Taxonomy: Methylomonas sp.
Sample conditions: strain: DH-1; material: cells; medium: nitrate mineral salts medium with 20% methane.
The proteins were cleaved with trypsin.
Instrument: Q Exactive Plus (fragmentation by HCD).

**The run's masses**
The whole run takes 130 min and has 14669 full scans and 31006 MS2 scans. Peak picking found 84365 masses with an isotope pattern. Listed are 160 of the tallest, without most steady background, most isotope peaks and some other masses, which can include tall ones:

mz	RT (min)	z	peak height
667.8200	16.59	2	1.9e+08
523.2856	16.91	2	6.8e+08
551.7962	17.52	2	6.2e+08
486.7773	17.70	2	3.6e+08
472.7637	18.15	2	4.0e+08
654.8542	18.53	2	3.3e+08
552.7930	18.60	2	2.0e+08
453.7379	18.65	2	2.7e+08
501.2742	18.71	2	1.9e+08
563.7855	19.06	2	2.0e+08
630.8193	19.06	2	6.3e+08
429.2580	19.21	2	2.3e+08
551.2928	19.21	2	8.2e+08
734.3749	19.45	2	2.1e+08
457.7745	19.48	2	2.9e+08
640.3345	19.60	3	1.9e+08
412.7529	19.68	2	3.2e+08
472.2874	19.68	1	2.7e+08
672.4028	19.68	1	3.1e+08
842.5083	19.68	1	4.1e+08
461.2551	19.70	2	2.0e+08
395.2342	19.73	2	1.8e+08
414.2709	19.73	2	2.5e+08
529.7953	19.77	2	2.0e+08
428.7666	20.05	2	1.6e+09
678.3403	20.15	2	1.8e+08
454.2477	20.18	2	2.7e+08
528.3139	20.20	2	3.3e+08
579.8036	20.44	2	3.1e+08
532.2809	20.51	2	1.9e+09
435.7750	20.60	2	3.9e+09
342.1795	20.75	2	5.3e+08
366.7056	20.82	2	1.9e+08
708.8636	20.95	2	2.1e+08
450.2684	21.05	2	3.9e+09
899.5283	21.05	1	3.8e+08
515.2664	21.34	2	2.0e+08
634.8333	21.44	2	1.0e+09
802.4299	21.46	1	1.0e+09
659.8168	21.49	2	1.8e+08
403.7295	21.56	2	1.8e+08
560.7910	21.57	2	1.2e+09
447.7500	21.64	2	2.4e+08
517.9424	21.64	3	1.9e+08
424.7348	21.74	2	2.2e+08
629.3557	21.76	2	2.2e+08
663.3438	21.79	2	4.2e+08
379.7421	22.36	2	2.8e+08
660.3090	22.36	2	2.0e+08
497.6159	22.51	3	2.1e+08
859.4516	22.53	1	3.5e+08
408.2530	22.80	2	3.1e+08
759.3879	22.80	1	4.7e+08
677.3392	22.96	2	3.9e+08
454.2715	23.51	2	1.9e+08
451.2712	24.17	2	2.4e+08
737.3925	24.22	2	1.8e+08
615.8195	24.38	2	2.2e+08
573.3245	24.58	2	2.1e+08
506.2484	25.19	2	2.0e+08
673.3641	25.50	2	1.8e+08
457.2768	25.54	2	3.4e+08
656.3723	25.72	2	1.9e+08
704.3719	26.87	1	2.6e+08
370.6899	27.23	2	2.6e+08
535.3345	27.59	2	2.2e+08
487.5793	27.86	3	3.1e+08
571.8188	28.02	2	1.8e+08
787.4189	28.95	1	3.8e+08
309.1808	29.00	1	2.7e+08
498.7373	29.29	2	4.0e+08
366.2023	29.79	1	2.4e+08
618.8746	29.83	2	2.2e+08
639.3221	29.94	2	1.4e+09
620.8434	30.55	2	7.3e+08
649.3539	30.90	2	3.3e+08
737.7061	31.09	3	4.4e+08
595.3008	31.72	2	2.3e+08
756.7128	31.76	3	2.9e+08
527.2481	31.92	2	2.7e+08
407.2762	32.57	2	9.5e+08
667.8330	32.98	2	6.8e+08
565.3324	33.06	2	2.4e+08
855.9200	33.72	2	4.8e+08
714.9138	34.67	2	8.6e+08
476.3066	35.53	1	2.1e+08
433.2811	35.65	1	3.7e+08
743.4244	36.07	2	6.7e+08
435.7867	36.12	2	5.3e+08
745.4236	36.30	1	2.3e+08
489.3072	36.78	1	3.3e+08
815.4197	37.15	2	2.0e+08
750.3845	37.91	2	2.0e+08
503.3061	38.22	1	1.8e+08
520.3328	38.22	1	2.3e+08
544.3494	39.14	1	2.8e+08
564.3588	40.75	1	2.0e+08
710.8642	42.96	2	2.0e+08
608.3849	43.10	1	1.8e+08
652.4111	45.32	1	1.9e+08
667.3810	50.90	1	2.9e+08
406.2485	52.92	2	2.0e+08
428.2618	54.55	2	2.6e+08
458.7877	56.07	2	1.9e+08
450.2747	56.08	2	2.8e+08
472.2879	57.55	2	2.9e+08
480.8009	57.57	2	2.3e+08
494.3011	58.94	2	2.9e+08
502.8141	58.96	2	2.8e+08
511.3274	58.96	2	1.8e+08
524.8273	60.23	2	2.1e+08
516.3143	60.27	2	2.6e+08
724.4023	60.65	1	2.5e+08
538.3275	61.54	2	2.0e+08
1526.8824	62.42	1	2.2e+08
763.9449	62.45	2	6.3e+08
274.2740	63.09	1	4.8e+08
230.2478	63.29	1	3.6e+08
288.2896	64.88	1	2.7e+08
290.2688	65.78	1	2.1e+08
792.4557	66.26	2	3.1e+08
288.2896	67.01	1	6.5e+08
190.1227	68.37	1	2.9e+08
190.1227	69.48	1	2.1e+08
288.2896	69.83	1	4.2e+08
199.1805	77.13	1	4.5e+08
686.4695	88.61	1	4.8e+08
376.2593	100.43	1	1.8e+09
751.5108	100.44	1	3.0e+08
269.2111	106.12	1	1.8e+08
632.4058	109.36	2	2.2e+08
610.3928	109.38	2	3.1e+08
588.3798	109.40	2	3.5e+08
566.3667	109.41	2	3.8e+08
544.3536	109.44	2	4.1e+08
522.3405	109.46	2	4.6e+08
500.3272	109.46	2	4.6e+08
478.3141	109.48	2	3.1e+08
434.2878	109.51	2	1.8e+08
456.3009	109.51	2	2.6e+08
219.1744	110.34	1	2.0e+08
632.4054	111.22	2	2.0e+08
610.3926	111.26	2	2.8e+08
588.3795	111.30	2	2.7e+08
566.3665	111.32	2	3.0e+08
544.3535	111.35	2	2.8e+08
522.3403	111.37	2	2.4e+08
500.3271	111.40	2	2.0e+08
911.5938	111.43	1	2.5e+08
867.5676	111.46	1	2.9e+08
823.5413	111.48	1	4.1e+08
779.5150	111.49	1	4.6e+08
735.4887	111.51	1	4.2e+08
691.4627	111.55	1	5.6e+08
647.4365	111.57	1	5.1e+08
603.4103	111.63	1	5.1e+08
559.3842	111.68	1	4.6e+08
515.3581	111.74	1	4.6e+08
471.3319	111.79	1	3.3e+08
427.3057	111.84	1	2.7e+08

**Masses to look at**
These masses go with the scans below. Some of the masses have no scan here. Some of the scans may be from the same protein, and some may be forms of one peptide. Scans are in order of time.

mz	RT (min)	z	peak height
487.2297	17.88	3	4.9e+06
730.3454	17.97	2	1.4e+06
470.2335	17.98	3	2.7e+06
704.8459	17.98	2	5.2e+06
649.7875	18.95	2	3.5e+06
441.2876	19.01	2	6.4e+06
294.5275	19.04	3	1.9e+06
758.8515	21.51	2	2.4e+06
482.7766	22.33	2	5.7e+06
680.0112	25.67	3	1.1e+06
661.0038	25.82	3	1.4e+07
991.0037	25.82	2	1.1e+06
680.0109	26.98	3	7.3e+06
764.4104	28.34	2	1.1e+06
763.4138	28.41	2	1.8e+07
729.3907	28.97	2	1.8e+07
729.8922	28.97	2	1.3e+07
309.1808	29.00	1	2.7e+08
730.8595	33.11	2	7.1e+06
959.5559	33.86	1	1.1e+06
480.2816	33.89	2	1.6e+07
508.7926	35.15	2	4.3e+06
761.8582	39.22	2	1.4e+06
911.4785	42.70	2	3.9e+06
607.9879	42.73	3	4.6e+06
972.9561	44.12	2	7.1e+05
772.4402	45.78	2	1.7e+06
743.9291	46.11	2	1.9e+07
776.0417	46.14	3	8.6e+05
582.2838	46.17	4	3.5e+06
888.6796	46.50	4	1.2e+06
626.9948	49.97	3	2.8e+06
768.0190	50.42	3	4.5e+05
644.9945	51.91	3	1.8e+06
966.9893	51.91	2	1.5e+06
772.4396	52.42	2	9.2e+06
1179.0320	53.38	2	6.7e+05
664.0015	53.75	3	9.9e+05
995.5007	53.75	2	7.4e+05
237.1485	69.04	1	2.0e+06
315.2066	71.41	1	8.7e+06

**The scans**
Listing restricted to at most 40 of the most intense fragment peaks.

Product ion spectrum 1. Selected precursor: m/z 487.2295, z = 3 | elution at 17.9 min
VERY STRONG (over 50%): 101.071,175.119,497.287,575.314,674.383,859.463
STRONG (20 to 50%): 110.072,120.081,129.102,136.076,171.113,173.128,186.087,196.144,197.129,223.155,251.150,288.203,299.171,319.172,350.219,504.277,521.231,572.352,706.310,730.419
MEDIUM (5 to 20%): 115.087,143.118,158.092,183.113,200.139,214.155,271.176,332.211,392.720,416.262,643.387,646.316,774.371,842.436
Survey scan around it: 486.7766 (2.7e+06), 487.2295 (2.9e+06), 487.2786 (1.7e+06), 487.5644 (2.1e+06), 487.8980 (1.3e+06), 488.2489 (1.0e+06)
Proposed sequence: HIVFPC(cam)GQSDSGR, secure, 99%
Matched peaks: y1 +R at 175.119, y3 +SG at 319.172, y5 +SD at 521.231, y7 +GQ at 706.310, b2 +HI at 251.150, b3 +V at 350.219, b4 +F at 497.287, y1-NH3 at 158.092, b3-H2O at 332.211, a2 at 223.155, Q immonium at 101.071, H immonium at 110.072, F immonium at 120.081
Probably mixed in: QLSAGVIQR, 2+, precursor 486.29. Ions: y3 at 416.262, y5 at 572.352, y6 at 643.387, y7 at 730.419

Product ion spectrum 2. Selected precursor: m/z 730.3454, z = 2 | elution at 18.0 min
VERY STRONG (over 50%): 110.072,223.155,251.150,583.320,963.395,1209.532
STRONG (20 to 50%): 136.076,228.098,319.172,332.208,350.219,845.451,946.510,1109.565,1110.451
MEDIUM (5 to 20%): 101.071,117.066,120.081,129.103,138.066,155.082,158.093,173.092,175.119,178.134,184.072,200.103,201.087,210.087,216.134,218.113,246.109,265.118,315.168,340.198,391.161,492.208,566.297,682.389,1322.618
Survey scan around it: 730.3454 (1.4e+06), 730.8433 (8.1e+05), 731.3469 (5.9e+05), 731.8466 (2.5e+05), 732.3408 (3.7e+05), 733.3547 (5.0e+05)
The same neutral mass as scan 1, in a different charge state and at about the same time. Shared peaks include scan 1's b2, b3, y1 and y3.
Proposed sequence: HIVFPC(cam)GQSDSGR, probable, 90%
Matched peaks: y1 +R at 175.119, y3 +SG at 319.172, y9 at 963.395, y11 +VF at 1209.532, y12 +I at 1322.618, b2 +HI at 251.150, b3 +V at 350.219, y1-NH3 at 158.093, b3-H2O at 332.208, a2 at 223.155, Q immonium at 101.071, H immonium at 110.072, F immonium at 120.081

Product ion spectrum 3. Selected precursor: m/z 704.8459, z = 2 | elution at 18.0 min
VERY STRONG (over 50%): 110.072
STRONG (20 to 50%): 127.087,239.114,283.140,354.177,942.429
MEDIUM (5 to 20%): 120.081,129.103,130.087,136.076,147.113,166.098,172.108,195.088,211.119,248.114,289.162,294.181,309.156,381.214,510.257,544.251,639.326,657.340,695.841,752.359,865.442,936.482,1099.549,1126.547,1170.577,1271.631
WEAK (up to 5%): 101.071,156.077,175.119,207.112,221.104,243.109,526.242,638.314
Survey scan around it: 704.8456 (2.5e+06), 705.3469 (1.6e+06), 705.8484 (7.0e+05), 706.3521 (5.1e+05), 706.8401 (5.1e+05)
Proposed sequence: HTAYALNQESFK, secure, 99%
Matched peaks: y1 +K at 147.113, y2 +F at 294.181, y3 +S at 381.214, y4 +E at 510.257, y5 +Q at 638.314, y6 +N at 752.359, y7 +L at 865.442, y8 +A at 936.482, y9 +Y at 1099.549, y10 +A at 1170.577, y11 +T at 1271.631, b2 +HT at 239.114, b5 +AYA at 544.251, b6 +L at 657.340, y1-H2O at 129.103, y1-NH3 at 130.087, b2-H2O at 221.104, b5-H2O at 526.242, b6-H2O at 639.326, a2 at 211.119, p-H2O²⁺ at 695.841, internal-NQ at 243.109, Q immonium at 101.071, H immonium at 110.072, F immonium at 120.081, Y immonium at 136.076

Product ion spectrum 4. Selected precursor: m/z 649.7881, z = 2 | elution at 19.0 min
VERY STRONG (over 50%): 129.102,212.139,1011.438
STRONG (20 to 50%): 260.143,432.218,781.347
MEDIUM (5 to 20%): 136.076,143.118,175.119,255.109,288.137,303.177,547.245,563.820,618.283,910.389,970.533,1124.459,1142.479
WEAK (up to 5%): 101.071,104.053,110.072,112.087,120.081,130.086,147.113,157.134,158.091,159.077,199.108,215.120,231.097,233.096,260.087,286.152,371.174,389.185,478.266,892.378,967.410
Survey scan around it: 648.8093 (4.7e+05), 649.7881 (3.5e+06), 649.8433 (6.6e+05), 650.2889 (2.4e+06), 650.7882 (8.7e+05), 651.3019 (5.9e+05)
Proposed sequence: (cam)-VMTEYADEAGR, probable, 85%; or another sequence or form, outside chance, 15%
Matched peaks: y1 +R at 175.119, y3 +AG at 303.177, y4 +E at 432.218, y5 +D at 547.245, y6 +A at 618.283, y7 +Y at 781.347, y8 +E at 910.389, y9 +T at 1011.438, y10 +M at 1142.479, b2 +(cam)-VM at 288.137, b3 +T at 389.185, b10 at 1124.459, y1-NH3 at 158.091, y3-NH3 at 286.152, y8-H2O at 892.378, b3-H2O at 371.174, a1 at 129.102, a2 at 260.143, internal-TE at 231.097, internal-MT at 233.096, M immonium at 104.053, R-NH3 immonium at 112.087, Y immonium at 136.076

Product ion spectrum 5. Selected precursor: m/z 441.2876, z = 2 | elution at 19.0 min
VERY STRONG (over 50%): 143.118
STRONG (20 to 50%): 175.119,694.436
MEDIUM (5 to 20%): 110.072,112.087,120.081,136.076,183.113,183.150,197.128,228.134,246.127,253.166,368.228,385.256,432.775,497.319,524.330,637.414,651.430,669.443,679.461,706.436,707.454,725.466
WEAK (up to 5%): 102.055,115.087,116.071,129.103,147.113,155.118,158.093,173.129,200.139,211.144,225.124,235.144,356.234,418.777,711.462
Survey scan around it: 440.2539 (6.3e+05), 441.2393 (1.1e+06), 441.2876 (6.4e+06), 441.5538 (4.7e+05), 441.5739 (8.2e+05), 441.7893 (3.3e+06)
Proposed sequence: (cam)-LGLRPLR, probable, 85%; or another sequence or form, outside chance, 15%
Matched peaks: y1 +R at 175.119, y3 +PL at 385.256, y6 +GLR at 711.462, y6²⁺ at 356.234, b2 +(cam)-LG at 228.134, b4 +LR at 497.319, b6 +PL at 707.454, y1-NH3 at 158.093, y3-NH3 at 368.228, y4-NH3 at 524.330, y5-NH3 at 637.414, y6-NH3 at 694.436, a1 at 143.118, a2 at 200.139, a6 at 679.461, p-NH3²⁺ at 432.775, internal-PL-CO at 183.150, internal-PL at 211.144, R-NH3 immonium at 112.087

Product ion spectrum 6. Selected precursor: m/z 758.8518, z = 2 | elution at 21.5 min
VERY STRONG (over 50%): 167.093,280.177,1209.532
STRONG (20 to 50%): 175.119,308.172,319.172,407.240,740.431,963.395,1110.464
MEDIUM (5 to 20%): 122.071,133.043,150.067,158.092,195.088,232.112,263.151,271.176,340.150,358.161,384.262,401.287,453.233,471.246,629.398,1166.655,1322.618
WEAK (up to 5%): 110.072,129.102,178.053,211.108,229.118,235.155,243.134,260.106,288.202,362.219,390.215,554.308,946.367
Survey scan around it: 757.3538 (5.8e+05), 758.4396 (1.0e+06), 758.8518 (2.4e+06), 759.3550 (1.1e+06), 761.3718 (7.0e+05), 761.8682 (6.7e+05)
Against scan 2, this peptide measures about 57.01 Da heavier. Shared peaks include that scan's y1, y3, y9, y11 and y12. Shifted by that mass: that scan's b2 to 308.172, b3 to 407.240.
Proposed sequence: (cam)-HIVFPC(cam)GQSDSGR, favoured, 65%; or H(cam)IVFPC(cam)GQSDSGR, outside chance, 25%
Too few site-determining ions to place the modification firmly.
Matched peaks (top candidate): y1 +R at 175.119, y3 +SG at 319.172, y9 at 963.395, y10 +F at 1110.464, y11 +V at 1209.532, y12 +I at 1322.618, b1 +(cam)-H at 195.088, b2 +I at 308.172, b3 +V at 407.240, b4 +F at 554.308, y1-NH3 at 158.092, y9-NH3 at 946.367, a1 at 167.093, a2 at 280.177, H immonium at 110.072, C(cam) immonium at 133.043

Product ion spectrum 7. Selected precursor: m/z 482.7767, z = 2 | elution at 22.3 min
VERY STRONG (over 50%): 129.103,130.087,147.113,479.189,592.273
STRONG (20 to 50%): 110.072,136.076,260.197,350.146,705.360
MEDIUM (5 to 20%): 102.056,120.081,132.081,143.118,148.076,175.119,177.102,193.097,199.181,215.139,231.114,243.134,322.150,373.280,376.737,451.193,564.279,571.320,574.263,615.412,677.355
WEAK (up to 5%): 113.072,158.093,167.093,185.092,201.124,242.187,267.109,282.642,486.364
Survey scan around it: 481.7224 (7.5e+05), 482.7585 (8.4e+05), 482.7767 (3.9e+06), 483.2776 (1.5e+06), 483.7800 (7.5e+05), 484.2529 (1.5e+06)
Proposed sequence: (pyro)-QTHELLLK, secure, 99%
Matched peaks: y1 +K at 147.113, y2 +L at 260.197, y3 +L at 373.280, y4 +L at 486.364, y5 +E at 615.412, y6²⁺ +H at 376.737, b3 +(pyro)-QTH at 350.146, b4 +E at 479.189, b5 +L at 592.273, b6 +L at 705.360, y1-H2O at 129.103, y1-NH3 at 130.087, y2-H2O at 242.187, b5-H2O at 574.263, a2 at 185.092, a3 at 322.150, a4 at 451.193, a5 at 564.279, internal-EL-CO at 215.139, internal-EL at 243.134, internal-HE at 267.109, E immonium at 102.056, H immonium at 110.072

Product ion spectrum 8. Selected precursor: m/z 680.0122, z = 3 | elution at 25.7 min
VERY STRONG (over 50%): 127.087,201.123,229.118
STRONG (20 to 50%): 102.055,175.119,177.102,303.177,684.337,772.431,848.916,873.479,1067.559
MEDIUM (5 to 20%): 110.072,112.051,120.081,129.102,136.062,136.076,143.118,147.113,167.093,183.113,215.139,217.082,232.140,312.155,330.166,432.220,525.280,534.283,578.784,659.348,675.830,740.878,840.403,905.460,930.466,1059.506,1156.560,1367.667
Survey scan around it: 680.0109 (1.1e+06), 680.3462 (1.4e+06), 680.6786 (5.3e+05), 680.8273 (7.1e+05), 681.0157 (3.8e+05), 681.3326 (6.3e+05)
Proposed sequence: VELSEIGNEH(cam)TLNIEQR, probable, 90%
Matched peaks: y1 +R at 175.119, y2 +Q at 303.177, y3 +E at 432.220, y5 +NI at 659.348, y6 +L at 772.431, y7 +T at 873.479, y8 +H(cam) at 1067.559, y8²⁺ at 534.283, y11 +GNE at 1367.667, y11²⁺ at 684.337, y12²⁺ +I at 740.878, y14²⁺ +SE at 848.916, y15²⁺ +L at 905.460, b2 +VE at 229.118, y8-H2O²⁺ at 525.280, y11-NH3²⁺ at 675.830, y14-NH3²⁺ at 840.403, a2 at 201.123, internal-TL at 215.139, internal-SE at 217.082, internal-ELS-H2O at 312.155, internal-ELS at 330.166, E immonium at 102.055, H immonium at 110.072

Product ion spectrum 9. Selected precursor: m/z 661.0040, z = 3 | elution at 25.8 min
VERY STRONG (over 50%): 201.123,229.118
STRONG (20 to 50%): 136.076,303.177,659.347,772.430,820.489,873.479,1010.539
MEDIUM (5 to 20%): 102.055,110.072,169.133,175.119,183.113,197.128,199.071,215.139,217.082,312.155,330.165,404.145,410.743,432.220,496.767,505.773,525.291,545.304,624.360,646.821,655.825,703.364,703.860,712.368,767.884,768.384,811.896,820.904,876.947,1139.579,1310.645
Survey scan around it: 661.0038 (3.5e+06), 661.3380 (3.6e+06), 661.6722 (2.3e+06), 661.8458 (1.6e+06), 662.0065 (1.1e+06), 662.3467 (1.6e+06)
Relative to scan 8, the neutral mass is about 57.02 Da lighter. Shared peaks include that scan's b2, y1, y2, y3, y5, y6 and y7. Shifted by that mass, divided by the ion's charge: that scan's y8 to 1010.539, y8²⁺ to 505.773, y11 to 1310.645, y11²⁺ to 655.825, y12²⁺ to 712.368.
Proposed sequence: VELSEIGNEHTLNIEQR, secure, 99%
Matched peaks: y1 +R at 175.119, y2 +Q at 303.177, y3 +E at 432.220, y4 +I at 545.304, y5 +N at 659.347, y6 +L at 772.430, y7 +T at 873.479, y8 +H at 1010.539, y8²⁺ at 505.773, y9 +E at 1139.579, y11 +GN at 1310.645, y11²⁺ at 655.825, y12²⁺ +I at 712.368, y15²⁺ +LSE at 876.947, b2 +VE at 229.118, y8-H2O²⁺ at 496.767, y11-H2O²⁺ at 646.821, y12-H2O²⁺ at 703.364, y12-NH3²⁺ at 703.860, y13-H2O²⁺ at 767.884, y14-NH3²⁺ at 811.896, a2 at 201.123, internal-TL-H2O at 197.128, internal-SE-H2O at 199.071, internal-TL at 215.139, internal-SE at 217.082, internal-ELS-H2O at 312.155, internal-ELS at 330.165, E immonium at 102.055, H immonium at 110.072, y13-H2O²⁺+i at 768.384

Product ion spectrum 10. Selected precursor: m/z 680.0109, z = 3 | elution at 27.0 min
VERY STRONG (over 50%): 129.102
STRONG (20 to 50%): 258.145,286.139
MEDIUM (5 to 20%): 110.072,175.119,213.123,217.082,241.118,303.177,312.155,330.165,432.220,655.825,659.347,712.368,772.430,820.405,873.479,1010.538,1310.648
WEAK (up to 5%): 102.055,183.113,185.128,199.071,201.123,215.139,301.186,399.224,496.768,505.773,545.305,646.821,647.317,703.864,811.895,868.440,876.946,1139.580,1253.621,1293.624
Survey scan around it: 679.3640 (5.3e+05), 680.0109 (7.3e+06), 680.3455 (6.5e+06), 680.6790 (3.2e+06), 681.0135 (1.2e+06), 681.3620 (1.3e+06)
Same precursor as scan 8. A modification may sit on another residue here, which would move the fragments between the two sites. Shared peaks include scan 8's y1, y2, y3, y5, y6 and y7.
Proposed sequence: (cam)-VELSEIGNEHTLNIEQR, uncertain, 60%; or VE(cam)LSEIGNEHTLNIEQR, outside chance, 10%; or another sequence or form, outside chance, 30%
Too few site-determining ions to place the modification firmly.
Matched peaks (top candidate): y1 +R at 175.119, y2 +Q at 303.177, y3 +E at 432.220, y4 +I at 545.305, y5 +N at 659.347, y6 +L at 772.430, y7 +T at 873.479, y8 +H at 1010.538, y8²⁺ at 505.773, y9 +E at 1139.580, y10 +N at 1253.621, y11 +G at 1310.648, y11²⁺ at 655.825, y12²⁺ +I at 712.368, y14²⁺ +SE at 820.405, y15²⁺ +L at 876.946, b2 +(cam)-VE at 286.139, b3 +L at 399.224, y8-H2O²⁺ at 496.768, y11-NH3 at 1293.624, y11-H2O²⁺ at 646.821, y11-NH3²⁺ at 647.317, y14-NH3²⁺ at 811.895, a1 at 129.102, a2 at 258.145, internal-LS-H2O at 183.113, internal-SE-H2O at 199.071, internal-LS at 201.123, internal-TL at 215.139, internal-SE at 217.082, internal-ELS-H2O at 312.155, internal-ELS at 330.165, E immonium at 102.055, H immonium at 110.072

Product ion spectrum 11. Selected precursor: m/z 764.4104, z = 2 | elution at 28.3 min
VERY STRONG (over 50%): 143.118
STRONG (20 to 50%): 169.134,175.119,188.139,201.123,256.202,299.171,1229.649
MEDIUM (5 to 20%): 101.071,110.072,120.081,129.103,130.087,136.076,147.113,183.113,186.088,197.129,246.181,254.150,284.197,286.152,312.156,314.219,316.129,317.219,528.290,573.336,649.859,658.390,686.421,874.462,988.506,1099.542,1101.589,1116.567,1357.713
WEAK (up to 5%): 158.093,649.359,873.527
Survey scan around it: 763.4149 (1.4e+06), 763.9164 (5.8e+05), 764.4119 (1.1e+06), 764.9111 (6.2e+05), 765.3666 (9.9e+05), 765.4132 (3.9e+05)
Proposed sequence: EVPVDNSVLNAAAVK via the M+2 peak, probable, 85%; or another sequence or form, outside chance, 15%
Matched peaks: y1 +K at 147.113, y2 +V at 246.181, y3 +A at 317.219, y6 +NAA at 573.336, y7 +L at 686.421, y11 at 1101.589, y13²⁺ +PV at 649.359, y1-H2O at 129.103, y1-NH3 at 130.087, a2 at 201.123, y13²⁺+i at 649.859

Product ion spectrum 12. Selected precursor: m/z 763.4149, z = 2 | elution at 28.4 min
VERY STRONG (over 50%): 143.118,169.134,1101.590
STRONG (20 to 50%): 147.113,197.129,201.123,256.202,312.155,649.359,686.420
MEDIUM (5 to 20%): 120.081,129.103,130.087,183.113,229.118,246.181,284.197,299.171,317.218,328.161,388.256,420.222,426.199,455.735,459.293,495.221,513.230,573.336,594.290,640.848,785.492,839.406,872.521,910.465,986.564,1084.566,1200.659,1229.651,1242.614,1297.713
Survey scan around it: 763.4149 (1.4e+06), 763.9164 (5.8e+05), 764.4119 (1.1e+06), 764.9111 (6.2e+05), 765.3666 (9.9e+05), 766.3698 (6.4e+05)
Proposed sequence: EVPVDNSVLNAAAVK, secure, 99%
Matched peaks: y1 +K at 147.113, y2 +V at 246.181, y3 +A at 317.218, y4 +A at 388.256, y5 +A at 459.293, y6 +N at 573.336, y7 +L at 686.420, y8 +V at 785.492, y9 +S at 872.521, y10 +N at 986.564, y11 +D at 1101.590, y12 +V at 1200.659, y13 +P at 1297.713, y13²⁺ at 649.359, b2 +EV at 229.118, y1-H2O at 129.103, y1-NH3 at 130.087, y11-NH3 at 1084.566, y13-NH3²⁺ at 640.848, a2 at 201.123, internal-VP-CO at 169.134, internal-VP at 197.129, internal-LNA at 299.171, internal-PVD at 312.155, internal-NAAA at 328.161, internal-PVDN at 426.199, internal-PVDNS at 513.230

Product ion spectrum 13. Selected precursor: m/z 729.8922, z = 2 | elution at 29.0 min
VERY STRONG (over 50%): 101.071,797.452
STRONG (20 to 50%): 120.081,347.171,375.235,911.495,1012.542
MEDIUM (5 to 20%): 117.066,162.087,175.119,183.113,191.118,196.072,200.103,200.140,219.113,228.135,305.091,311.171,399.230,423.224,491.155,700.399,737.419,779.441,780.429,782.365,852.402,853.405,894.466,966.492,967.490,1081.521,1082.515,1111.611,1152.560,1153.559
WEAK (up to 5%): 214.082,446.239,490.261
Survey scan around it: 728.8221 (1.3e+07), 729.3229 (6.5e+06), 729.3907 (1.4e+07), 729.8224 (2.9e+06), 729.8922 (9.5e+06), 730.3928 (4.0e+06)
Proposed sequence: FAQVTNPPLDSLR via the M+1 peak, secure, 99%
Matched peaks: y1 +R at 175.119, y3 +SL at 375.235, y4 +D at 490.261, y6 +PL at 700.399, y7 +P at 797.452, y7²⁺ at 399.230, y8 +N at 911.495, y9 +T at 1012.542, y10 +V at 1111.611, b2 +FA at 219.113, b3 +Q at 347.171, b4 +V at 446.239, y7-H2O at 779.441, y7-NH3 at 780.429, y8-NH3 at 894.466, b11-H2O at 1152.560, b11-NH3 at 1153.559, a2 at 191.118, internal-AQ at 200.103, internal-QV-CO at 200.140, internal-QV at 228.135, internal-PPLD at 423.224, Q immonium at 101.071, F immonium at 120.081

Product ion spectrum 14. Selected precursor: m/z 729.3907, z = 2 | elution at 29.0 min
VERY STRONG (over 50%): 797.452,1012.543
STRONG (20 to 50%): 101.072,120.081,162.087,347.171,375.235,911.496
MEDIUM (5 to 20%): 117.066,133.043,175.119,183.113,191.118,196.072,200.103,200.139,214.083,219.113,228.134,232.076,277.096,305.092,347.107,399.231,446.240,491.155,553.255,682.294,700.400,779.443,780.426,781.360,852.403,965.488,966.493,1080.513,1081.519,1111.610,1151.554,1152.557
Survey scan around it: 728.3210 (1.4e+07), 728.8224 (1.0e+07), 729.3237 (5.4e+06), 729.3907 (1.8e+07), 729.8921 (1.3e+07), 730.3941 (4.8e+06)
Proposed sequence: FAQVTNPPLDSLR, secure, 99%
Matched peaks: y1 +R at 175.119, y3 +SL at 375.235, y6 +PLD at 700.400, y7 +P at 797.452, y7²⁺ at 399.231, y8 +N at 911.496, y9 +T at 1012.543, y10 +V at 1111.610, b2 +FA at 219.113, b3 +Q at 347.171, b4 +V at 446.240, y7-H2O at 779.443, y7-NH3 at 780.426, a2 at 191.118, internal-AQ at 200.103, internal-QV-CO at 200.139, internal-QV at 228.134, Q immonium at 101.072, F immonium at 120.081

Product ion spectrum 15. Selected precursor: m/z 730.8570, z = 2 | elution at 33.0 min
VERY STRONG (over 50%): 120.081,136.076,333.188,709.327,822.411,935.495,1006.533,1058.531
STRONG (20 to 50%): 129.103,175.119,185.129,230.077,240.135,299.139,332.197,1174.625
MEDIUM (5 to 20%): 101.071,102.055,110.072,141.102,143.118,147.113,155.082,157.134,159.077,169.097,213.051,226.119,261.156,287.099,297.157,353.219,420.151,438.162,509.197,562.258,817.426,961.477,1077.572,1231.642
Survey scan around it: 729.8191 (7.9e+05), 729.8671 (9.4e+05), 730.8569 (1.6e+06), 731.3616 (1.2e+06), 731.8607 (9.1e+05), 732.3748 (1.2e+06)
Proposed sequence: NDGPAALIFNDGTR, secure, 99%
Matched peaks: y1 +R at 175.119, y3 +GT at 333.188, y5 +ND at 562.258, y6 +F at 709.327, y7 +I at 822.411, y8 +L at 935.495, y9 +A at 1006.533, y10 +A at 1077.572, y11 +P at 1174.625, y12 +G at 1231.642, b2 +ND at 230.077, b3 +G at 287.099, b2-NH3 at 213.051, b5-NH3 at 438.162, b6-NH3 at 509.197, internal-PA-CO at 141.102, internal-GP at 155.082, internal-GT at 159.077, internal-PA at 169.097, internal-GPA at 226.119, internal-PAA at 240.135, internal-GPAA at 297.157, internal-PAAL at 353.219, F immonium at 120.081
Probably mixed in: IAFAPGSPAETMLR, 2+, precursor 730.88. Ions: b2 at 185.129, b3 at 332.197, y7 at 817.426, y9 at 961.477, y10 at 1058.531

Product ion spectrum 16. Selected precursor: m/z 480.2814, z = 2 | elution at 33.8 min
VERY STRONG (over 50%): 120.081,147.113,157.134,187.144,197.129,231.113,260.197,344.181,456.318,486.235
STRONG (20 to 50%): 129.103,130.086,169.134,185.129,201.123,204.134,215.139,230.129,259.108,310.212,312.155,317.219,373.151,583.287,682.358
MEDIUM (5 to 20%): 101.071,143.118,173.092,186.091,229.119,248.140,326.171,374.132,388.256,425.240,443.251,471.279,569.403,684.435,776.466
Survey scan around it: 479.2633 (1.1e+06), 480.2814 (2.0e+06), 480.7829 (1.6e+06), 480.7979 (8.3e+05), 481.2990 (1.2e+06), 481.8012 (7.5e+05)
Proposed sequence: QFDLPVLK, secure, 99%
Matched peaks: y1 +K at 147.113, y2 +L at 260.197, y4 +PV at 456.318, y5 +L at 569.403, y6 +D at 684.435, y1-H2O at 129.103, y1-NH3 at 130.086, b2-NH3 at 259.108, b3-H2O at 373.151, b3-NH3 at 374.132, b4-H2O at 486.235, b5-H2O at 583.287, b6-H2O at 682.358, a1 at 101.071, a2 at 248.140, p-H2O²⁺ at 471.279, internal-PV-CO at 169.134, internal-PV at 197.129, internal-DL-CO at 201.123, internal-DL at 229.119, internal-LPV at 310.212, internal-DLP at 326.171, internal-DLPV at 425.240, F immonium at 120.081

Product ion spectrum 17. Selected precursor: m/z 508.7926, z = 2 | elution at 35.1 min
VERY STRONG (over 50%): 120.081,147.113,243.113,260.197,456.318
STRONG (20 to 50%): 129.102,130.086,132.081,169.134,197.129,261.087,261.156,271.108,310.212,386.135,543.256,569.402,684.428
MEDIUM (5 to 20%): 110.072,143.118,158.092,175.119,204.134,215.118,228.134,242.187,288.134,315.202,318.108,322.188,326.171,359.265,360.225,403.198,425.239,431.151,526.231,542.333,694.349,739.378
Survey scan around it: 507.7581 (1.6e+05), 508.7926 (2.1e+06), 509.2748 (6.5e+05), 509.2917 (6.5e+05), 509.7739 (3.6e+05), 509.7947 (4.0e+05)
Compared with scan 16, the neutral mass is about 57.02 Da heavier. Shared peaks include scan 16's y1, y2, y4, y5 and y6.
Proposed sequence: (cam)-QFDLPVLK, uncertain, 60%; or another sequence or form, uncertain, 40%
Matched peaks: y1 +K at 147.113, y2 +L at 260.197, y3 +V at 359.265, y4 +P at 456.318, y5 +L at 569.402, y6 +D at 684.428, y1-H2O at 129.102, y1-NH3 at 130.086, y2-H2O at 242.187, b3-NH3 at 431.151, b4-H2O at 543.256, b6-H2O at 739.378, a1 at 158.092, internal-PV-CO at 169.134, internal-PV at 197.129, internal-LPV at 310.212, internal-DLP at 326.171, internal-DLPV at 425.239, F immonium at 120.081

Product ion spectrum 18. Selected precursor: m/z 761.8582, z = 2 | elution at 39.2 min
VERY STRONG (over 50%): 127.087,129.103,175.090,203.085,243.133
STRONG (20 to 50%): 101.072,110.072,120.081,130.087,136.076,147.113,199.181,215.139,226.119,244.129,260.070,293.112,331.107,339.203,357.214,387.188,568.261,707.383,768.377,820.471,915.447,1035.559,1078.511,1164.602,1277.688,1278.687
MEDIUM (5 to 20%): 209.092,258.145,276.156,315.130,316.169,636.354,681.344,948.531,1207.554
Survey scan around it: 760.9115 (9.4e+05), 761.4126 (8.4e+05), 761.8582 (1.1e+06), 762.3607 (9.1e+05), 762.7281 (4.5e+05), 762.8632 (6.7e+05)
Proposed sequence: AMLEYFSLYEEK, secure, 99%
Matched peaks: y1 +K at 147.113, y2 +E at 276.156, y4 +YE at 568.261, y5 +L at 681.344, y6 +S at 768.377, y7 +F at 915.447, y8 +Y at 1078.511, y9 +E at 1207.554, b2 +AM at 203.085, b3 +L at 316.169, y1-H2O at 129.103, y1-NH3 at 130.087, y2-H2O at 258.145, y3-H2O at 387.188, a2 at 175.090, internal-LE-CO at 215.139, internal-LE at 243.133, internal-EY at 293.112, F immonium at 120.081, Y immonium at 136.076

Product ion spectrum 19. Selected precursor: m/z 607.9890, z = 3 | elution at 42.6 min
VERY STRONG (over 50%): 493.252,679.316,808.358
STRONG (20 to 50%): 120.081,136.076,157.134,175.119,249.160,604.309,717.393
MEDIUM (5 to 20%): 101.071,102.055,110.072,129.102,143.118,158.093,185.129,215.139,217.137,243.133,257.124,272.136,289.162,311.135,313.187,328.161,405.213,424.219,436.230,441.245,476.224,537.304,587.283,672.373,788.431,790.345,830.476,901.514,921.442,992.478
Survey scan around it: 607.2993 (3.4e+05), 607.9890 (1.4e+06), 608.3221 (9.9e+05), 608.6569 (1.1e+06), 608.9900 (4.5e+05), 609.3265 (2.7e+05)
Proposed sequence: YIQQALLAIEADGFNR, secure, 99%
Matched peaks: y1 +R at 175.119, y2 +N at 289.162, y3 +F at 436.230, y4 +G at 493.252, y6 +AD at 679.316, y7 +E at 808.358, y8 +I at 921.442, y9 +A at 992.478, b3 +YIQ at 405.213, b5 +QA at 604.309, b6 +L at 717.393, b7 +L at 830.476, b8 +A at 901.514, y1-NH3 at 158.093, y2-NH3 at 272.136, y4-NH3 at 476.224, y7-H2O at 790.345, b5-NH3 at 587.283, a2 at 249.160, internal-AL-CO at 157.134, internal-AL at 185.129, internal-IE-CO at 215.139, internal-IE at 243.133, internal-QQ at 257.124, internal-QAL at 313.187, internal-QQA at 328.161, internal-IQQA at 441.245, Q immonium at 101.071, E immonium at 102.055, F immonium at 120.081, Y immonium at 136.076

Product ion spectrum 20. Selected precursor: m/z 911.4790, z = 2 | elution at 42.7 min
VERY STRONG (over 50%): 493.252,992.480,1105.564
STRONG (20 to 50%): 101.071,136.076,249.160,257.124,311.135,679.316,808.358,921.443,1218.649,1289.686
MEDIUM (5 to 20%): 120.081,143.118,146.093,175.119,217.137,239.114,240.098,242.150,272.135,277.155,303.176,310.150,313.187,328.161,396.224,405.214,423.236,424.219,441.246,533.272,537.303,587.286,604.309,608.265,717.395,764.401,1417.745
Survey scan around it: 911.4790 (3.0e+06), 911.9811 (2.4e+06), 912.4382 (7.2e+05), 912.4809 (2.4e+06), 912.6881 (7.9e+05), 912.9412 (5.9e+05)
Same neutral mass as scan 19, in a different charge state and at about the same time. Recurring here: that scan's b5, b6, y1, y4, y6, y7, y8 and y9.
Proposed sequence: YIQQALLAIEADGFNR, secure, 99%
Matched peaks: y1 +R at 175.119, y4 +GFN at 493.252, y6 +AD at 679.316, y7 +E at 808.358, y8 +I at 921.443, y9 +A at 992.480, y10 +L at 1105.564, y11 +L at 1218.649, y12 +A at 1289.686, y13 +Q at 1417.745, b2 +YI at 277.155, b3 +Q at 405.214, b4 +Q at 533.272, b5 +A at 604.309, b6 +L at 717.395, y2-NH3 at 272.135, y14-H2O²⁺ at 764.401, b5-NH3 at 587.286, a2 at 249.160, internal-IQ at 242.150, internal-QQ at 257.124, internal-QAL at 313.187, internal-QQA at 328.161, internal-IQQA at 441.246, Q immonium at 101.071, F immonium at 120.081, Y immonium at 136.076

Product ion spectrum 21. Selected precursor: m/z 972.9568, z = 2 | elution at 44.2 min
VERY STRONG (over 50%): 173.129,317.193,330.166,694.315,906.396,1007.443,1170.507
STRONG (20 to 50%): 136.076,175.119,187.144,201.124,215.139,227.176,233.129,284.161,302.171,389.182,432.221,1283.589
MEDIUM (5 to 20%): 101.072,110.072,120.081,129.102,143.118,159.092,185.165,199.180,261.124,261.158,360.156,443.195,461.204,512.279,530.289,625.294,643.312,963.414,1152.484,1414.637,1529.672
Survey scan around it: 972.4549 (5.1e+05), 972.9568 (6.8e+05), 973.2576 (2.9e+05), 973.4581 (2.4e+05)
Proposed sequence: TVTLDMLYTPDFDDAAR via the M+1 peak, secure, 99%
Matched peaks: y1 +R at 175.119, y3 +AA at 317.193, y4 +D at 432.221, y6 +FD at 694.315, y8 +PD at 906.396, y9 +T at 1007.443, y10 +Y at 1170.507, y11 +L at 1283.589, y12 +M at 1414.637, y13 +D at 1529.672, b2 +TV at 201.124, b3 +T at 302.171, b3-H2O at 284.161, b6-H2O at 643.312, a2 at 173.129, internal-TL-CO at 187.144, internal-TL at 215.139, internal-TLD at 330.166, internal-LDM at 360.156, internal-TLDM at 461.204, F immonium at 120.081, Y immonium at 136.076

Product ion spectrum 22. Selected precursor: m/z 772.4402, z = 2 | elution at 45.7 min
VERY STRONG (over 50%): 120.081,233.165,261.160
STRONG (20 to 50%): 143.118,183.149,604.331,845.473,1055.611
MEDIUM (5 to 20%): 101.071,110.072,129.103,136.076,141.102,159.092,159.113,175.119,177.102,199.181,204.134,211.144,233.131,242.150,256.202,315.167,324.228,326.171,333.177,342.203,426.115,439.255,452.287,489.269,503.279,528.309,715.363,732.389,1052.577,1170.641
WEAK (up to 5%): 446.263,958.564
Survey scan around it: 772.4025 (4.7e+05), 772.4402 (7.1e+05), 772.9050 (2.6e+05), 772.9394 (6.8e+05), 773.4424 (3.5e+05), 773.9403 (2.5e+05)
Proposed sequence: FLLDPILQTGLE(cam)K, uncertain, 50%; or FLLDPILQTGLEK(cam), outside chance, 25%; or another sequence or form, outside chance, 25%
Too few site-determining ions to place the modification firmly.
Matched peaks (top candidate): y2 +E(cam)K at 333.177, y3 +L at 446.263, y4 +G at 503.279, y5 +T at 604.331, y6 +Q at 732.389, y7 +L at 845.473, y8 +I at 958.564, y9 +P at 1055.611, y9²⁺ at 528.309, y10 +D at 1170.641, b2 +FL at 261.160, b4 +LD at 489.269, y1-H2O at 129.103, y2-H2O at 315.167, y6-NH3 at 715.363, a2 at 233.165, internal-PI-CO at 183.149, internal-PI at 211.144, internal-LQ at 242.150, internal-PIL at 324.228, internal-LDP at 326.171, internal-LLD at 342.203, internal-LLDP at 439.255, internal-PILQ at 452.287, Q immonium at 101.071, F immonium at 120.081

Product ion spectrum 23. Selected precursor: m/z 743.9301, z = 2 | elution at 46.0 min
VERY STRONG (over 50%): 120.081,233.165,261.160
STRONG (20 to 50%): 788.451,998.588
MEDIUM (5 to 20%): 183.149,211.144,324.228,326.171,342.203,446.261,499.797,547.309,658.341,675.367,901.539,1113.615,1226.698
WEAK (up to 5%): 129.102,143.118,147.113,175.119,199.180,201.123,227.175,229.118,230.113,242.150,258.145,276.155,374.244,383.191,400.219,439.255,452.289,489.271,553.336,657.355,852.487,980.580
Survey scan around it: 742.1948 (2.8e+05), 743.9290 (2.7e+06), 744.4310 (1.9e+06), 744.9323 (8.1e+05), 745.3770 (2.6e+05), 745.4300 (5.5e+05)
Proposed sequence: FLLDPILQTGLEK, secure, 99%
Matched peaks: y1 +K at 147.113, y2 +E at 276.155, y4 +GL at 446.261, y5 +T at 547.309, y6 +Q at 675.367, y7 +L at 788.451, y8 +I at 901.539, y9 +P at 998.588, y9²⁺ at 499.797, y10 +D at 1113.615, y11 +L at 1226.698, b2 +FL at 261.160, b3 +L at 374.244, b4 +D at 489.271, y1-H2O at 129.102, y2-H2O at 258.145, y6-H2O at 657.355, y6-NH3 at 658.341, y9-H2O at 980.580, a2 at 233.165, internal-PI-CO at 183.149, internal-LL-CO at 199.180, internal-LD-CO at 201.123, internal-PI at 211.144, internal-LL at 227.175, internal-LD at 229.118, internal-QT at 230.113, internal-LQ at 242.150, internal-PIL at 324.228, internal-LDP at 326.171, internal-LLD at 342.203, internal-LQTG at 400.219, internal-LLDP at 439.255, internal-PILQ at 452.289, internal-PILQT at 553.336, F immonium at 120.081

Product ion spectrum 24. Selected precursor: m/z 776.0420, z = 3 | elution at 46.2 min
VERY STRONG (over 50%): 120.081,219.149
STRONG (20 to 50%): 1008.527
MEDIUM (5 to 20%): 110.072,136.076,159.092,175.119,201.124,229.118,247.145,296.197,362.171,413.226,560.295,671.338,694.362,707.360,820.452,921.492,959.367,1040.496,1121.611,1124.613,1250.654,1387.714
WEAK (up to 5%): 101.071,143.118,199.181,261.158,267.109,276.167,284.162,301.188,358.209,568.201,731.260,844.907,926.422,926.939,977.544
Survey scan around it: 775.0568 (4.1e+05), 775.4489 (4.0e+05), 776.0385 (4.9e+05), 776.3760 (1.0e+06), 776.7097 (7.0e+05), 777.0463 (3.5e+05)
Proposed sequence: FVDLYDADHEISTLFFHTR, secure, 99%
Matched peaks: y1 +R at 175.119, y2 +T at 276.167, y3 +H at 413.226, y4 +F at 560.295, y5 +F at 707.360, y6 +L at 820.452, y7 +T at 921.492, y8 +S at 1008.527, y9 +I at 1121.611, y10 +E at 1250.654, y11 +H at 1387.714, y11²⁺ at 694.362, y14²⁺ +DAD at 844.907, y17²⁺ +DLY at 1040.496, b2 +FV at 247.145, b3 +D at 362.171, a2 at 219.149, internal-IS at 201.124, internal-DL at 229.118, internal-LF at 261.158, internal-HE at 267.109, H immonium at 110.072, F immonium at 120.081, Y immonium at 136.076

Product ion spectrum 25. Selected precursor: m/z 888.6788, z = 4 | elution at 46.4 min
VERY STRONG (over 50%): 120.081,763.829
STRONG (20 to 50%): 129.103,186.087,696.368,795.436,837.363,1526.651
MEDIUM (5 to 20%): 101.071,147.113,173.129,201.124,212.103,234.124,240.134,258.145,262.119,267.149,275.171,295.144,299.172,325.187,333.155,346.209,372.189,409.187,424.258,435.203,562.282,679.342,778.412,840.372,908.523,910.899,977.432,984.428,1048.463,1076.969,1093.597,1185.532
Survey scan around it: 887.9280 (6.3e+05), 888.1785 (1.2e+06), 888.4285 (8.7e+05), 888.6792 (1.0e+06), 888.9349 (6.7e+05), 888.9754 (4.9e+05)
Proposed sequence: VTGNPNLVLGQFGVANFFFPEDHAHYDSEAQK via the M+3 peak, secure, 99%
Matched peaks: y1 +K at 147.113, y2 +Q at 275.171, y3 +A at 346.209, y5 +SE at 562.282, y7 +YD at 840.372, y8 +H at 977.432, y9 +A at 1048.463, y10 +H at 1185.532, y13 +PED at 1526.651, y13²⁺ at 763.829, y14²⁺ +F at 837.363, y15²⁺ +F at 910.899, y16²⁺ +F at 984.428, y18²⁺ +AN at 1076.969, b2 +VT at 201.124, b3 +G at 258.145, b4 +N at 372.189, b7 +PNL at 696.368, b8 +V at 795.436, b9 +L at 908.523, b11 +GQ at 1093.597, y1-H2O at 129.103, b3-H2O at 240.134, b7-NH3 at 679.342, b8-NH3 at 778.412, a2 at 173.129, internal-GQ at 186.087, internal-NP at 212.103, internal-NF-CO at 234.124, internal-NF at 262.119, internal-FF-CO at 267.149, internal-FF at 295.144, internal-LGQ at 299.172, internal-PNL at 325.187, internal-GQF at 333.155, internal-NFF at 409.187, internal-PNLV at 424.258, Q immonium at 101.071, F immonium at 120.081

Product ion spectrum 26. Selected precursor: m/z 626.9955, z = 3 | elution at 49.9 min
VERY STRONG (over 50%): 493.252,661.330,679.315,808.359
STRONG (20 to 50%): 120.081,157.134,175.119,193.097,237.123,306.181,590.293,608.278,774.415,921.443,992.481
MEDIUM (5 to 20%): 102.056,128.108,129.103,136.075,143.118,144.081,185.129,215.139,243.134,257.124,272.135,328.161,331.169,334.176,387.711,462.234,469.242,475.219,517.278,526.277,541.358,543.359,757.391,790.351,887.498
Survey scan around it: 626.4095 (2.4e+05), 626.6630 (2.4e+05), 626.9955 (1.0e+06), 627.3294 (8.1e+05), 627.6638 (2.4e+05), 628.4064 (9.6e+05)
Relative to scan 19, this peptide measures about 57.02 Da heavier. Shared peaks include scan 19's y1, y4, y6, y7, y8 and y9. Shifted by that mass: scan 19's b3 to 462.234, b5 to 661.330, b6 to 774.415, b7 to 887.498.
Proposed sequence: (cam)-YIQQALLAIEADGFNR, favoured, 70%; or another sequence or form, outside chance, 30%
Matched peaks: y1 +R at 175.119, y4 +GFN at 493.252, y5 +D at 608.278, y6 +A at 679.315, y7 +E at 808.359, y8 +I at 921.443, y9 +A at 992.481, b2 +(cam)-YI at 334.176, b3 +Q at 462.234, b4 +Q at 590.293, b5 +A at 661.330, b6 +L at 774.415, b7 +L at 887.498, y2-NH3 at 272.135, y7-H2O at 790.351, b6-NH3 at 757.391, a1 at 193.097, a2 at 306.181, internal-AL-CO at 157.134, internal-AL at 185.129, internal-IE-CO at 215.139, internal-IE at 243.134, internal-QQ at 257.124, internal-QQA at 328.161, E immonium at 102.056, F immonium at 120.081, Y immonium at 136.075

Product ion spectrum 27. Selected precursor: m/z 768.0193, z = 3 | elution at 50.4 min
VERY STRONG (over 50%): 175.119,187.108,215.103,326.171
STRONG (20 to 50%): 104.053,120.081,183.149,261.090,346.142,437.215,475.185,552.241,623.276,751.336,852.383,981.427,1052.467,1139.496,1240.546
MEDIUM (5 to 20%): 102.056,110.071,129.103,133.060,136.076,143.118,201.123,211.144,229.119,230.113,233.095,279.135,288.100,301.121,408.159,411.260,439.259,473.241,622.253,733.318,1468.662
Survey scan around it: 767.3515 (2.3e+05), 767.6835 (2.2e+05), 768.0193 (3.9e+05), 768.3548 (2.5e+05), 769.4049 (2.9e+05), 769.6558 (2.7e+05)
Proposed sequence: DVMEFPIDITSAETQADFDR via the M+2 peak, secure, 99%
Matched peaks: y1 +R at 175.119, y3 +FD at 437.215, y4 +D at 552.241, y5 +A at 623.276, y6 +Q at 751.336, y7 +T at 852.383, y8 +E at 981.427, y9 +A at 1052.467, y10 +S at 1139.496, y11 +T at 1240.546, y13 +DI at 1468.662, b2 +DV at 215.103, b3 +M at 346.142, b4 +E at 475.185, b5 +F at 622.253, a2 at 187.108, internal-PI-CO at 183.149, internal-ID-CO at 201.123, internal-PI at 211.144, internal-ID at 229.119, internal-TQ at 230.113, internal-ME-CO at 233.095, internal-ME at 261.090, internal-PID at 326.171, internal-MEF at 408.159, internal-FPID at 473.241, E immonium at 102.056, M immonium at 104.053, F immonium at 120.081

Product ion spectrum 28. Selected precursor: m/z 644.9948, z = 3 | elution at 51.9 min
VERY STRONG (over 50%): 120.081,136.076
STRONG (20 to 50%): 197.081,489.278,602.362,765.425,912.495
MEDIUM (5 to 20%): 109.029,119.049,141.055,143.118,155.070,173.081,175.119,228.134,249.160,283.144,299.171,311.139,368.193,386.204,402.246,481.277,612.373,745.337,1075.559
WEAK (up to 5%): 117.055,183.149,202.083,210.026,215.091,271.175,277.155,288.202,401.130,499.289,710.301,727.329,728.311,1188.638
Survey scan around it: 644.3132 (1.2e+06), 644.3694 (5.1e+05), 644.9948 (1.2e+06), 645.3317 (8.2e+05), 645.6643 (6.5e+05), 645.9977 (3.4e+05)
Proposed sequence: INDTDSVLYFYLSNLR, secure, 99%
Matched peaks: y1 +R at 175.119, y2 +L at 288.202, y3 +N at 402.246, y4 +S at 489.278, y5 +L at 602.362, y6 +Y at 765.425, y7 +F at 912.495, y8 +Y at 1075.559, y9 +L at 1188.638, b2 +IN at 228.134, b7 at 745.337, y2-NH3 at 271.175, b7-H2O at 727.329, b7-NH3 at 728.311, internal-SN at 202.083, internal-LY-CO at 249.160, internal-LY at 277.155, internal-YF-CO at 283.144, internal-YF at 311.139, F immonium at 120.081, Y immonium at 136.076

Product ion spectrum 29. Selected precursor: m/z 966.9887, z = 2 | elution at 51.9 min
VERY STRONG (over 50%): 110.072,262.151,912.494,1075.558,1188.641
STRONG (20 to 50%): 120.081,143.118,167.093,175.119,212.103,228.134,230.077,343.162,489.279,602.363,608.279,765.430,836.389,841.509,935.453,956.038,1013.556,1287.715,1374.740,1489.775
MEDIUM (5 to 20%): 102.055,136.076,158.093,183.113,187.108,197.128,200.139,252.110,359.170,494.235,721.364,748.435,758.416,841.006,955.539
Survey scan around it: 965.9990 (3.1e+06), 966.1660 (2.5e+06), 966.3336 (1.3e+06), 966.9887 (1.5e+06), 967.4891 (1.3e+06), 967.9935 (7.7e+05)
The same neutral mass as scan 28, at another charge and at about the same time. Recurring here: that scan's b2, y1, y4, y5, y6, y7, y8 and y9.
Proposed sequence: INDTDSVLYFYLSNLR, secure, 99%
Matched peaks: y1 +R at 175.119, y4 +SNL at 489.279, y5 +L at 602.363, y6 +Y at 765.430, y7 +F at 912.494, y8 +Y at 1075.558, y9 +L at 1188.641, y10 +V at 1287.715, y11 +S at 1374.740, y12 +D at 1489.775, b2 +IN at 228.134, b3 +D at 343.162, y1-NH3 at 158.093, a2 at 200.139, internal-SV at 187.108, internal-ND at 230.077, F immonium at 120.081, Y immonium at 136.076

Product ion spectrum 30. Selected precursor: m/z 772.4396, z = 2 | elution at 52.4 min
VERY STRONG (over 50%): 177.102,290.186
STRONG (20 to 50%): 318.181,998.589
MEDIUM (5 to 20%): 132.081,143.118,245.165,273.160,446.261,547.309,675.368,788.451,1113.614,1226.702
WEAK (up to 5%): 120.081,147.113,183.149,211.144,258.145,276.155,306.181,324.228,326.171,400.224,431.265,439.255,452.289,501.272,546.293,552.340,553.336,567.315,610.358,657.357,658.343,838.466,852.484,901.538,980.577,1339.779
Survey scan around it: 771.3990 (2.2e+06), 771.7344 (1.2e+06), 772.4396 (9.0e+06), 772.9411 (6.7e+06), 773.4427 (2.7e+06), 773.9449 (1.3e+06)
Against scan 23, this peptide measures about 57.02 Da heavier. Shared peaks include scan 23's y4, y5, y6, y7, y8, y9, y10 and y11. Shifted by that mass: scan 23's b2 to 318.181, b3 to 431.265, b4 to 546.293.
Proposed sequence: (cam)-FLLDPILQTGLEK, probable, 85%; or another sequence or form, outside chance, 15%
Matched peaks: y1 +K at 147.113, y2 +E at 276.155, y4 +GL at 446.261, y5 +T at 547.309, y6 +Q at 675.368, y7 +L at 788.451, y8 +I at 901.538, y9 +P at 998.589, y10 +D at 1113.614, y11 +L at 1226.702, y12 +L at 1339.779, b2 +(cam)-FL at 318.181, b3 +L at 431.265, b4 +D at 546.293, y2-H2O at 258.145, y6-H2O at 657.357, y6-NH3 at 658.343, y9-H2O at 980.577, a1 at 177.102, a2 at 290.186, internal-PI-CO at 183.149, internal-PI at 211.144, internal-PIL at 324.228, internal-LDP at 326.171, internal-LLDP at 439.255, internal-PILQ at 452.289, internal-PILQT at 553.336, internal-PILQTG at 610.358, F immonium at 120.081

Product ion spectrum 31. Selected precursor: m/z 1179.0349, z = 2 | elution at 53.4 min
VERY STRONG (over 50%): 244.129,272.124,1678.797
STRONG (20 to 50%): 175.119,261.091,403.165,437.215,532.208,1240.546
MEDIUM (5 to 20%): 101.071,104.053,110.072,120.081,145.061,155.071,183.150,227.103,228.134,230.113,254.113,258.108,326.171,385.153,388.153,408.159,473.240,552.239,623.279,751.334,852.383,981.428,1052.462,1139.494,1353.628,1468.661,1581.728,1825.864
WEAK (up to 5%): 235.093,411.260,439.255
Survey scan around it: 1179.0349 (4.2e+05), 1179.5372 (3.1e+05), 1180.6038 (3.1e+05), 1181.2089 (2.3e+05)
Proposed sequence: (cam)-DVMEFPIDITSAETQADFDR, favoured, 70%; or another sequence or form, outside chance, 30%
Matched peaks: y1 +R at 175.119, y3 +FD at 437.215, y4 +D at 552.239, y5 +A at 623.279, y6 +Q at 751.334, y7 +T at 852.383, y8 +E at 981.428, y9 +A at 1052.462, y10 +S at 1139.494, y11 +T at 1240.546, y12 +I at 1353.628, y13 +D at 1468.661, y14 +I at 1581.728, y15 +P at 1678.797, y16 +F at 1825.864, b2 +(cam)-DV at 272.124, b3 +M at 403.165, b4 +E at 532.208, b2-H2O at 254.113, b3-H2O at 385.153, a1 at 145.061, a2 at 244.129, internal-TQ at 230.113, internal-ME at 261.091, internal-PID at 326.171, internal-MEF at 408.159, internal-PIDI at 439.255, internal-FPID at 473.240, Q immonium at 101.071, M immonium at 104.053, F immonium at 120.081

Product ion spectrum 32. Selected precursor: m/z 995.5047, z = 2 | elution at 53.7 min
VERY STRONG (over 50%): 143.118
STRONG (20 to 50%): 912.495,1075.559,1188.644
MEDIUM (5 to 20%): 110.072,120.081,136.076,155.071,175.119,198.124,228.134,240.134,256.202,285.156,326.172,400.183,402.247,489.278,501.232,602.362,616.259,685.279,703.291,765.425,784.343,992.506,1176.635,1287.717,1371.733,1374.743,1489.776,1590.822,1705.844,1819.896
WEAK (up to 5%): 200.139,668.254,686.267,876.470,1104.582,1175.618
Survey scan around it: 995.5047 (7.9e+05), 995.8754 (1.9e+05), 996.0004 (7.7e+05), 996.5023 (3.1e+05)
Relative to scan 29, the neutral mass is about 57.03 Da heavier. The peaks in common include scan 29's y5, y6, y7, y8, y9, y10, y11 and y12.
Proposed sequence: (cam)-INDTDSVLYFYLSNLR, probable, 85%; or another sequence or form, outside chance, 15%
Matched peaks: y1 +R at 175.119, y3 +NL at 402.247, y4 +S at 489.278, y5 +L at 602.362, y6 +Y at 765.425, y7 +F at 912.495, y8 +Y at 1075.559, y9 +L at 1188.644, y10 +V at 1287.717, y11 +S at 1374.743, y12 +D at 1489.776, y13 +T at 1590.822, y14 +D at 1705.844, y15 +N at 1819.896, b2 +(cam)-IN at 285.156, b3 +D at 400.183, b4 +T at 501.232, b5 +D at 616.259, b6 +S at 703.291, b6-H2O at 685.279, b6-NH3 at 686.267, b7-H2O at 784.343, a1 at 143.118, internal-NL-CO at 200.139, internal-NL at 228.134, F immonium at 120.081, Y immonium at 136.076

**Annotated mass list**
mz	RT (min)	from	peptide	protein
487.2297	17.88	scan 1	HIVFPC(cam)GQSDSGR	Glutamate synthase large subunit (A0A291IKY5)
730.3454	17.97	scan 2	HIVFPC(cam)GQSDSGR	Glutamate synthase large subunit (A0A291IKY5)
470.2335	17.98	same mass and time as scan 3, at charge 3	HTAYALNQESFK	Glutamate synthase large subunit (A0A291IKY5)
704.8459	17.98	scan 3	HTAYALNQESFK	Glutamate synthase large subunit (A0A291IKY5)
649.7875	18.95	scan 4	(cam)-VMTEYADEAGR	a variant or close relative of Glutamate synthase large subunit (A0A291IKY5)
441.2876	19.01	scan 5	(cam)-LGLRPLR	Glutamate synthase large subunit (A0A291IKY5)
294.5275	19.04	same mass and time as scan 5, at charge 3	(cam)-LGLRPLR	Glutamate synthase large subunit (A0A291IKY5)
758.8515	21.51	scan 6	(cam)-HIVFPC(cam)GQSDSGR (site uncertain)	Glutamate synthase large subunit (A0A291IKY5)
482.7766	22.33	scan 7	(pyro)-QTHELLLK	Glutamate synthase large subunit (A0A291IKY5)
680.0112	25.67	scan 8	VELSEIGNEH(cam)TLNIEQR	Glutamate synthase large subunit (A0A291IKY5)
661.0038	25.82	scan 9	VELSEIGNEHTLNIEQR	Glutamate synthase large subunit (A0A291IKY5)
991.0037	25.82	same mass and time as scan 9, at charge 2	VELSEIGNEHTLNIEQR	Glutamate synthase large subunit (A0A291IKY5)
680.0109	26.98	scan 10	(cam)-VELSEIGNEHTLNIEQR (uncertain)	Glutamate synthase large subunit (A0A291IKY5), if the peptide is right
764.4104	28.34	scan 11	EVPVDNSVLNAAAVK via the M+2 peak	Glutamate synthase large subunit (A0A291IKY5)
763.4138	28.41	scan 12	EVPVDNSVLNAAAVK	Glutamate synthase large subunit (A0A291IKY5)
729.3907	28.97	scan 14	FAQVTNPPLDSLR	Glutamate synthase large subunit (A0A291IKY5)
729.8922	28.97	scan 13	FAQVTNPPLDSLR via the M+1 peak	Glutamate synthase large subunit (A0A291IKY5)
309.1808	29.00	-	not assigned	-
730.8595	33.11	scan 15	NDGPAALIFNDGTR	Glutamate synthase large subunit (A0A291IKY5)
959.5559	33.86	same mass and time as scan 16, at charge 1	QFDLPVLK	Glutamate synthase large subunit (A0A291IKY5)
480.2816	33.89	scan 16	QFDLPVLK	Glutamate synthase large subunit (A0A291IKY5)
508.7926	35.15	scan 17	(cam)-QFDLPVLK (uncertain)	Glutamate synthase large subunit (A0A291IKY5), if the peptide is right
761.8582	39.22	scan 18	AMLEYFSLYEEK	Glutamate synthase large subunit (A0A291IKY5)
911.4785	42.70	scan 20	YIQQALLAIEADGFNR	Glutamate synthase large subunit (A0A291IKY5)
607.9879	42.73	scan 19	YIQQALLAIEADGFNR	Glutamate synthase large subunit (A0A291IKY5)
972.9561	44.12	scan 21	TVTLDMLYTPDFDDAAR via the M+1 peak	Glutamate synthase large subunit (A0A291IKY5)
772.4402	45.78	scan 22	FLLDPILQTGLE(cam)K (uncertain)	Glutamate synthase large subunit (A0A291IKY5), if the peptide is right
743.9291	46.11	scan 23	FLLDPILQTGLEK	Glutamate synthase large subunit (A0A291IKY5)
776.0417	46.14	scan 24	FVDLYDADHEISTLFFHTR	Glutamate synthase large subunit (A0A291IKY5)
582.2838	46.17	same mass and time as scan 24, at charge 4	FVDLYDADHEISTLFFHTR	Glutamate synthase large subunit (A0A291IKY5)
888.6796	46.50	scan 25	VTGNPNLVLGQFGVANFFFPEDHAHYDSEAQK via the M+3 peak	Glutamate synthase large subunit (A0A291IKY5)
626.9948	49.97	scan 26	(cam)-YIQQALLAIEADGFNR (uncertain)	Glutamate synthase large subunit (A0A291IKY5), if the peptide is right
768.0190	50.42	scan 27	DVMEFPIDITSAETQADFDR via the M+2 peak	a variant or close relative of Glutamate synthase large subunit (A0A291IKY5)
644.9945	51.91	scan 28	INDTDSVLYFYLSNLR	a variant or close relative of Glutamate synthase large subunit (A0A291IKY5)
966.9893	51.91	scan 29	INDTDSVLYFYLSNLR	a variant or close relative of Glutamate synthase large subunit (A0A291IKY5)
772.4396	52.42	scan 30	(cam)-FLLDPILQTGLEK	Glutamate synthase large subunit (A0A291IKY5)
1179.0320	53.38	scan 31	(cam)-DVMEFPIDITSAETQADFDR (uncertain)	a variant or close relative of Glutamate synthase large subunit (A0A291IKY5), if the peptide is right
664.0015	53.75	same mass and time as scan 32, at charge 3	(cam)-INDTDSVLYFYLSNLR	a variant or close relative of Glutamate synthase large subunit (A0A291IKY5)
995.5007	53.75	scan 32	(cam)-INDTDSVLYFYLSNLR	a variant or close relative of Glutamate synthase large subunit (A0A291IKY5)
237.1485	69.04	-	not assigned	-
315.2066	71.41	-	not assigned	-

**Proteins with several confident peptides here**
- Scans 1, 2, 3, 4, 5, 6, 7, 8, 9, 11, 12, 13, 14, 15, 16, 18, 19, 20, 21, 23, 24, 25, 27, 28, 29, 30 and 32: 18 peptides of Glutamate synthase large subunit (A1356_08100, A0A291IKY5, Methylomonas koyamae) or of its close relatives. Scans 10, 17, 22, 26 and 31 may belong here too.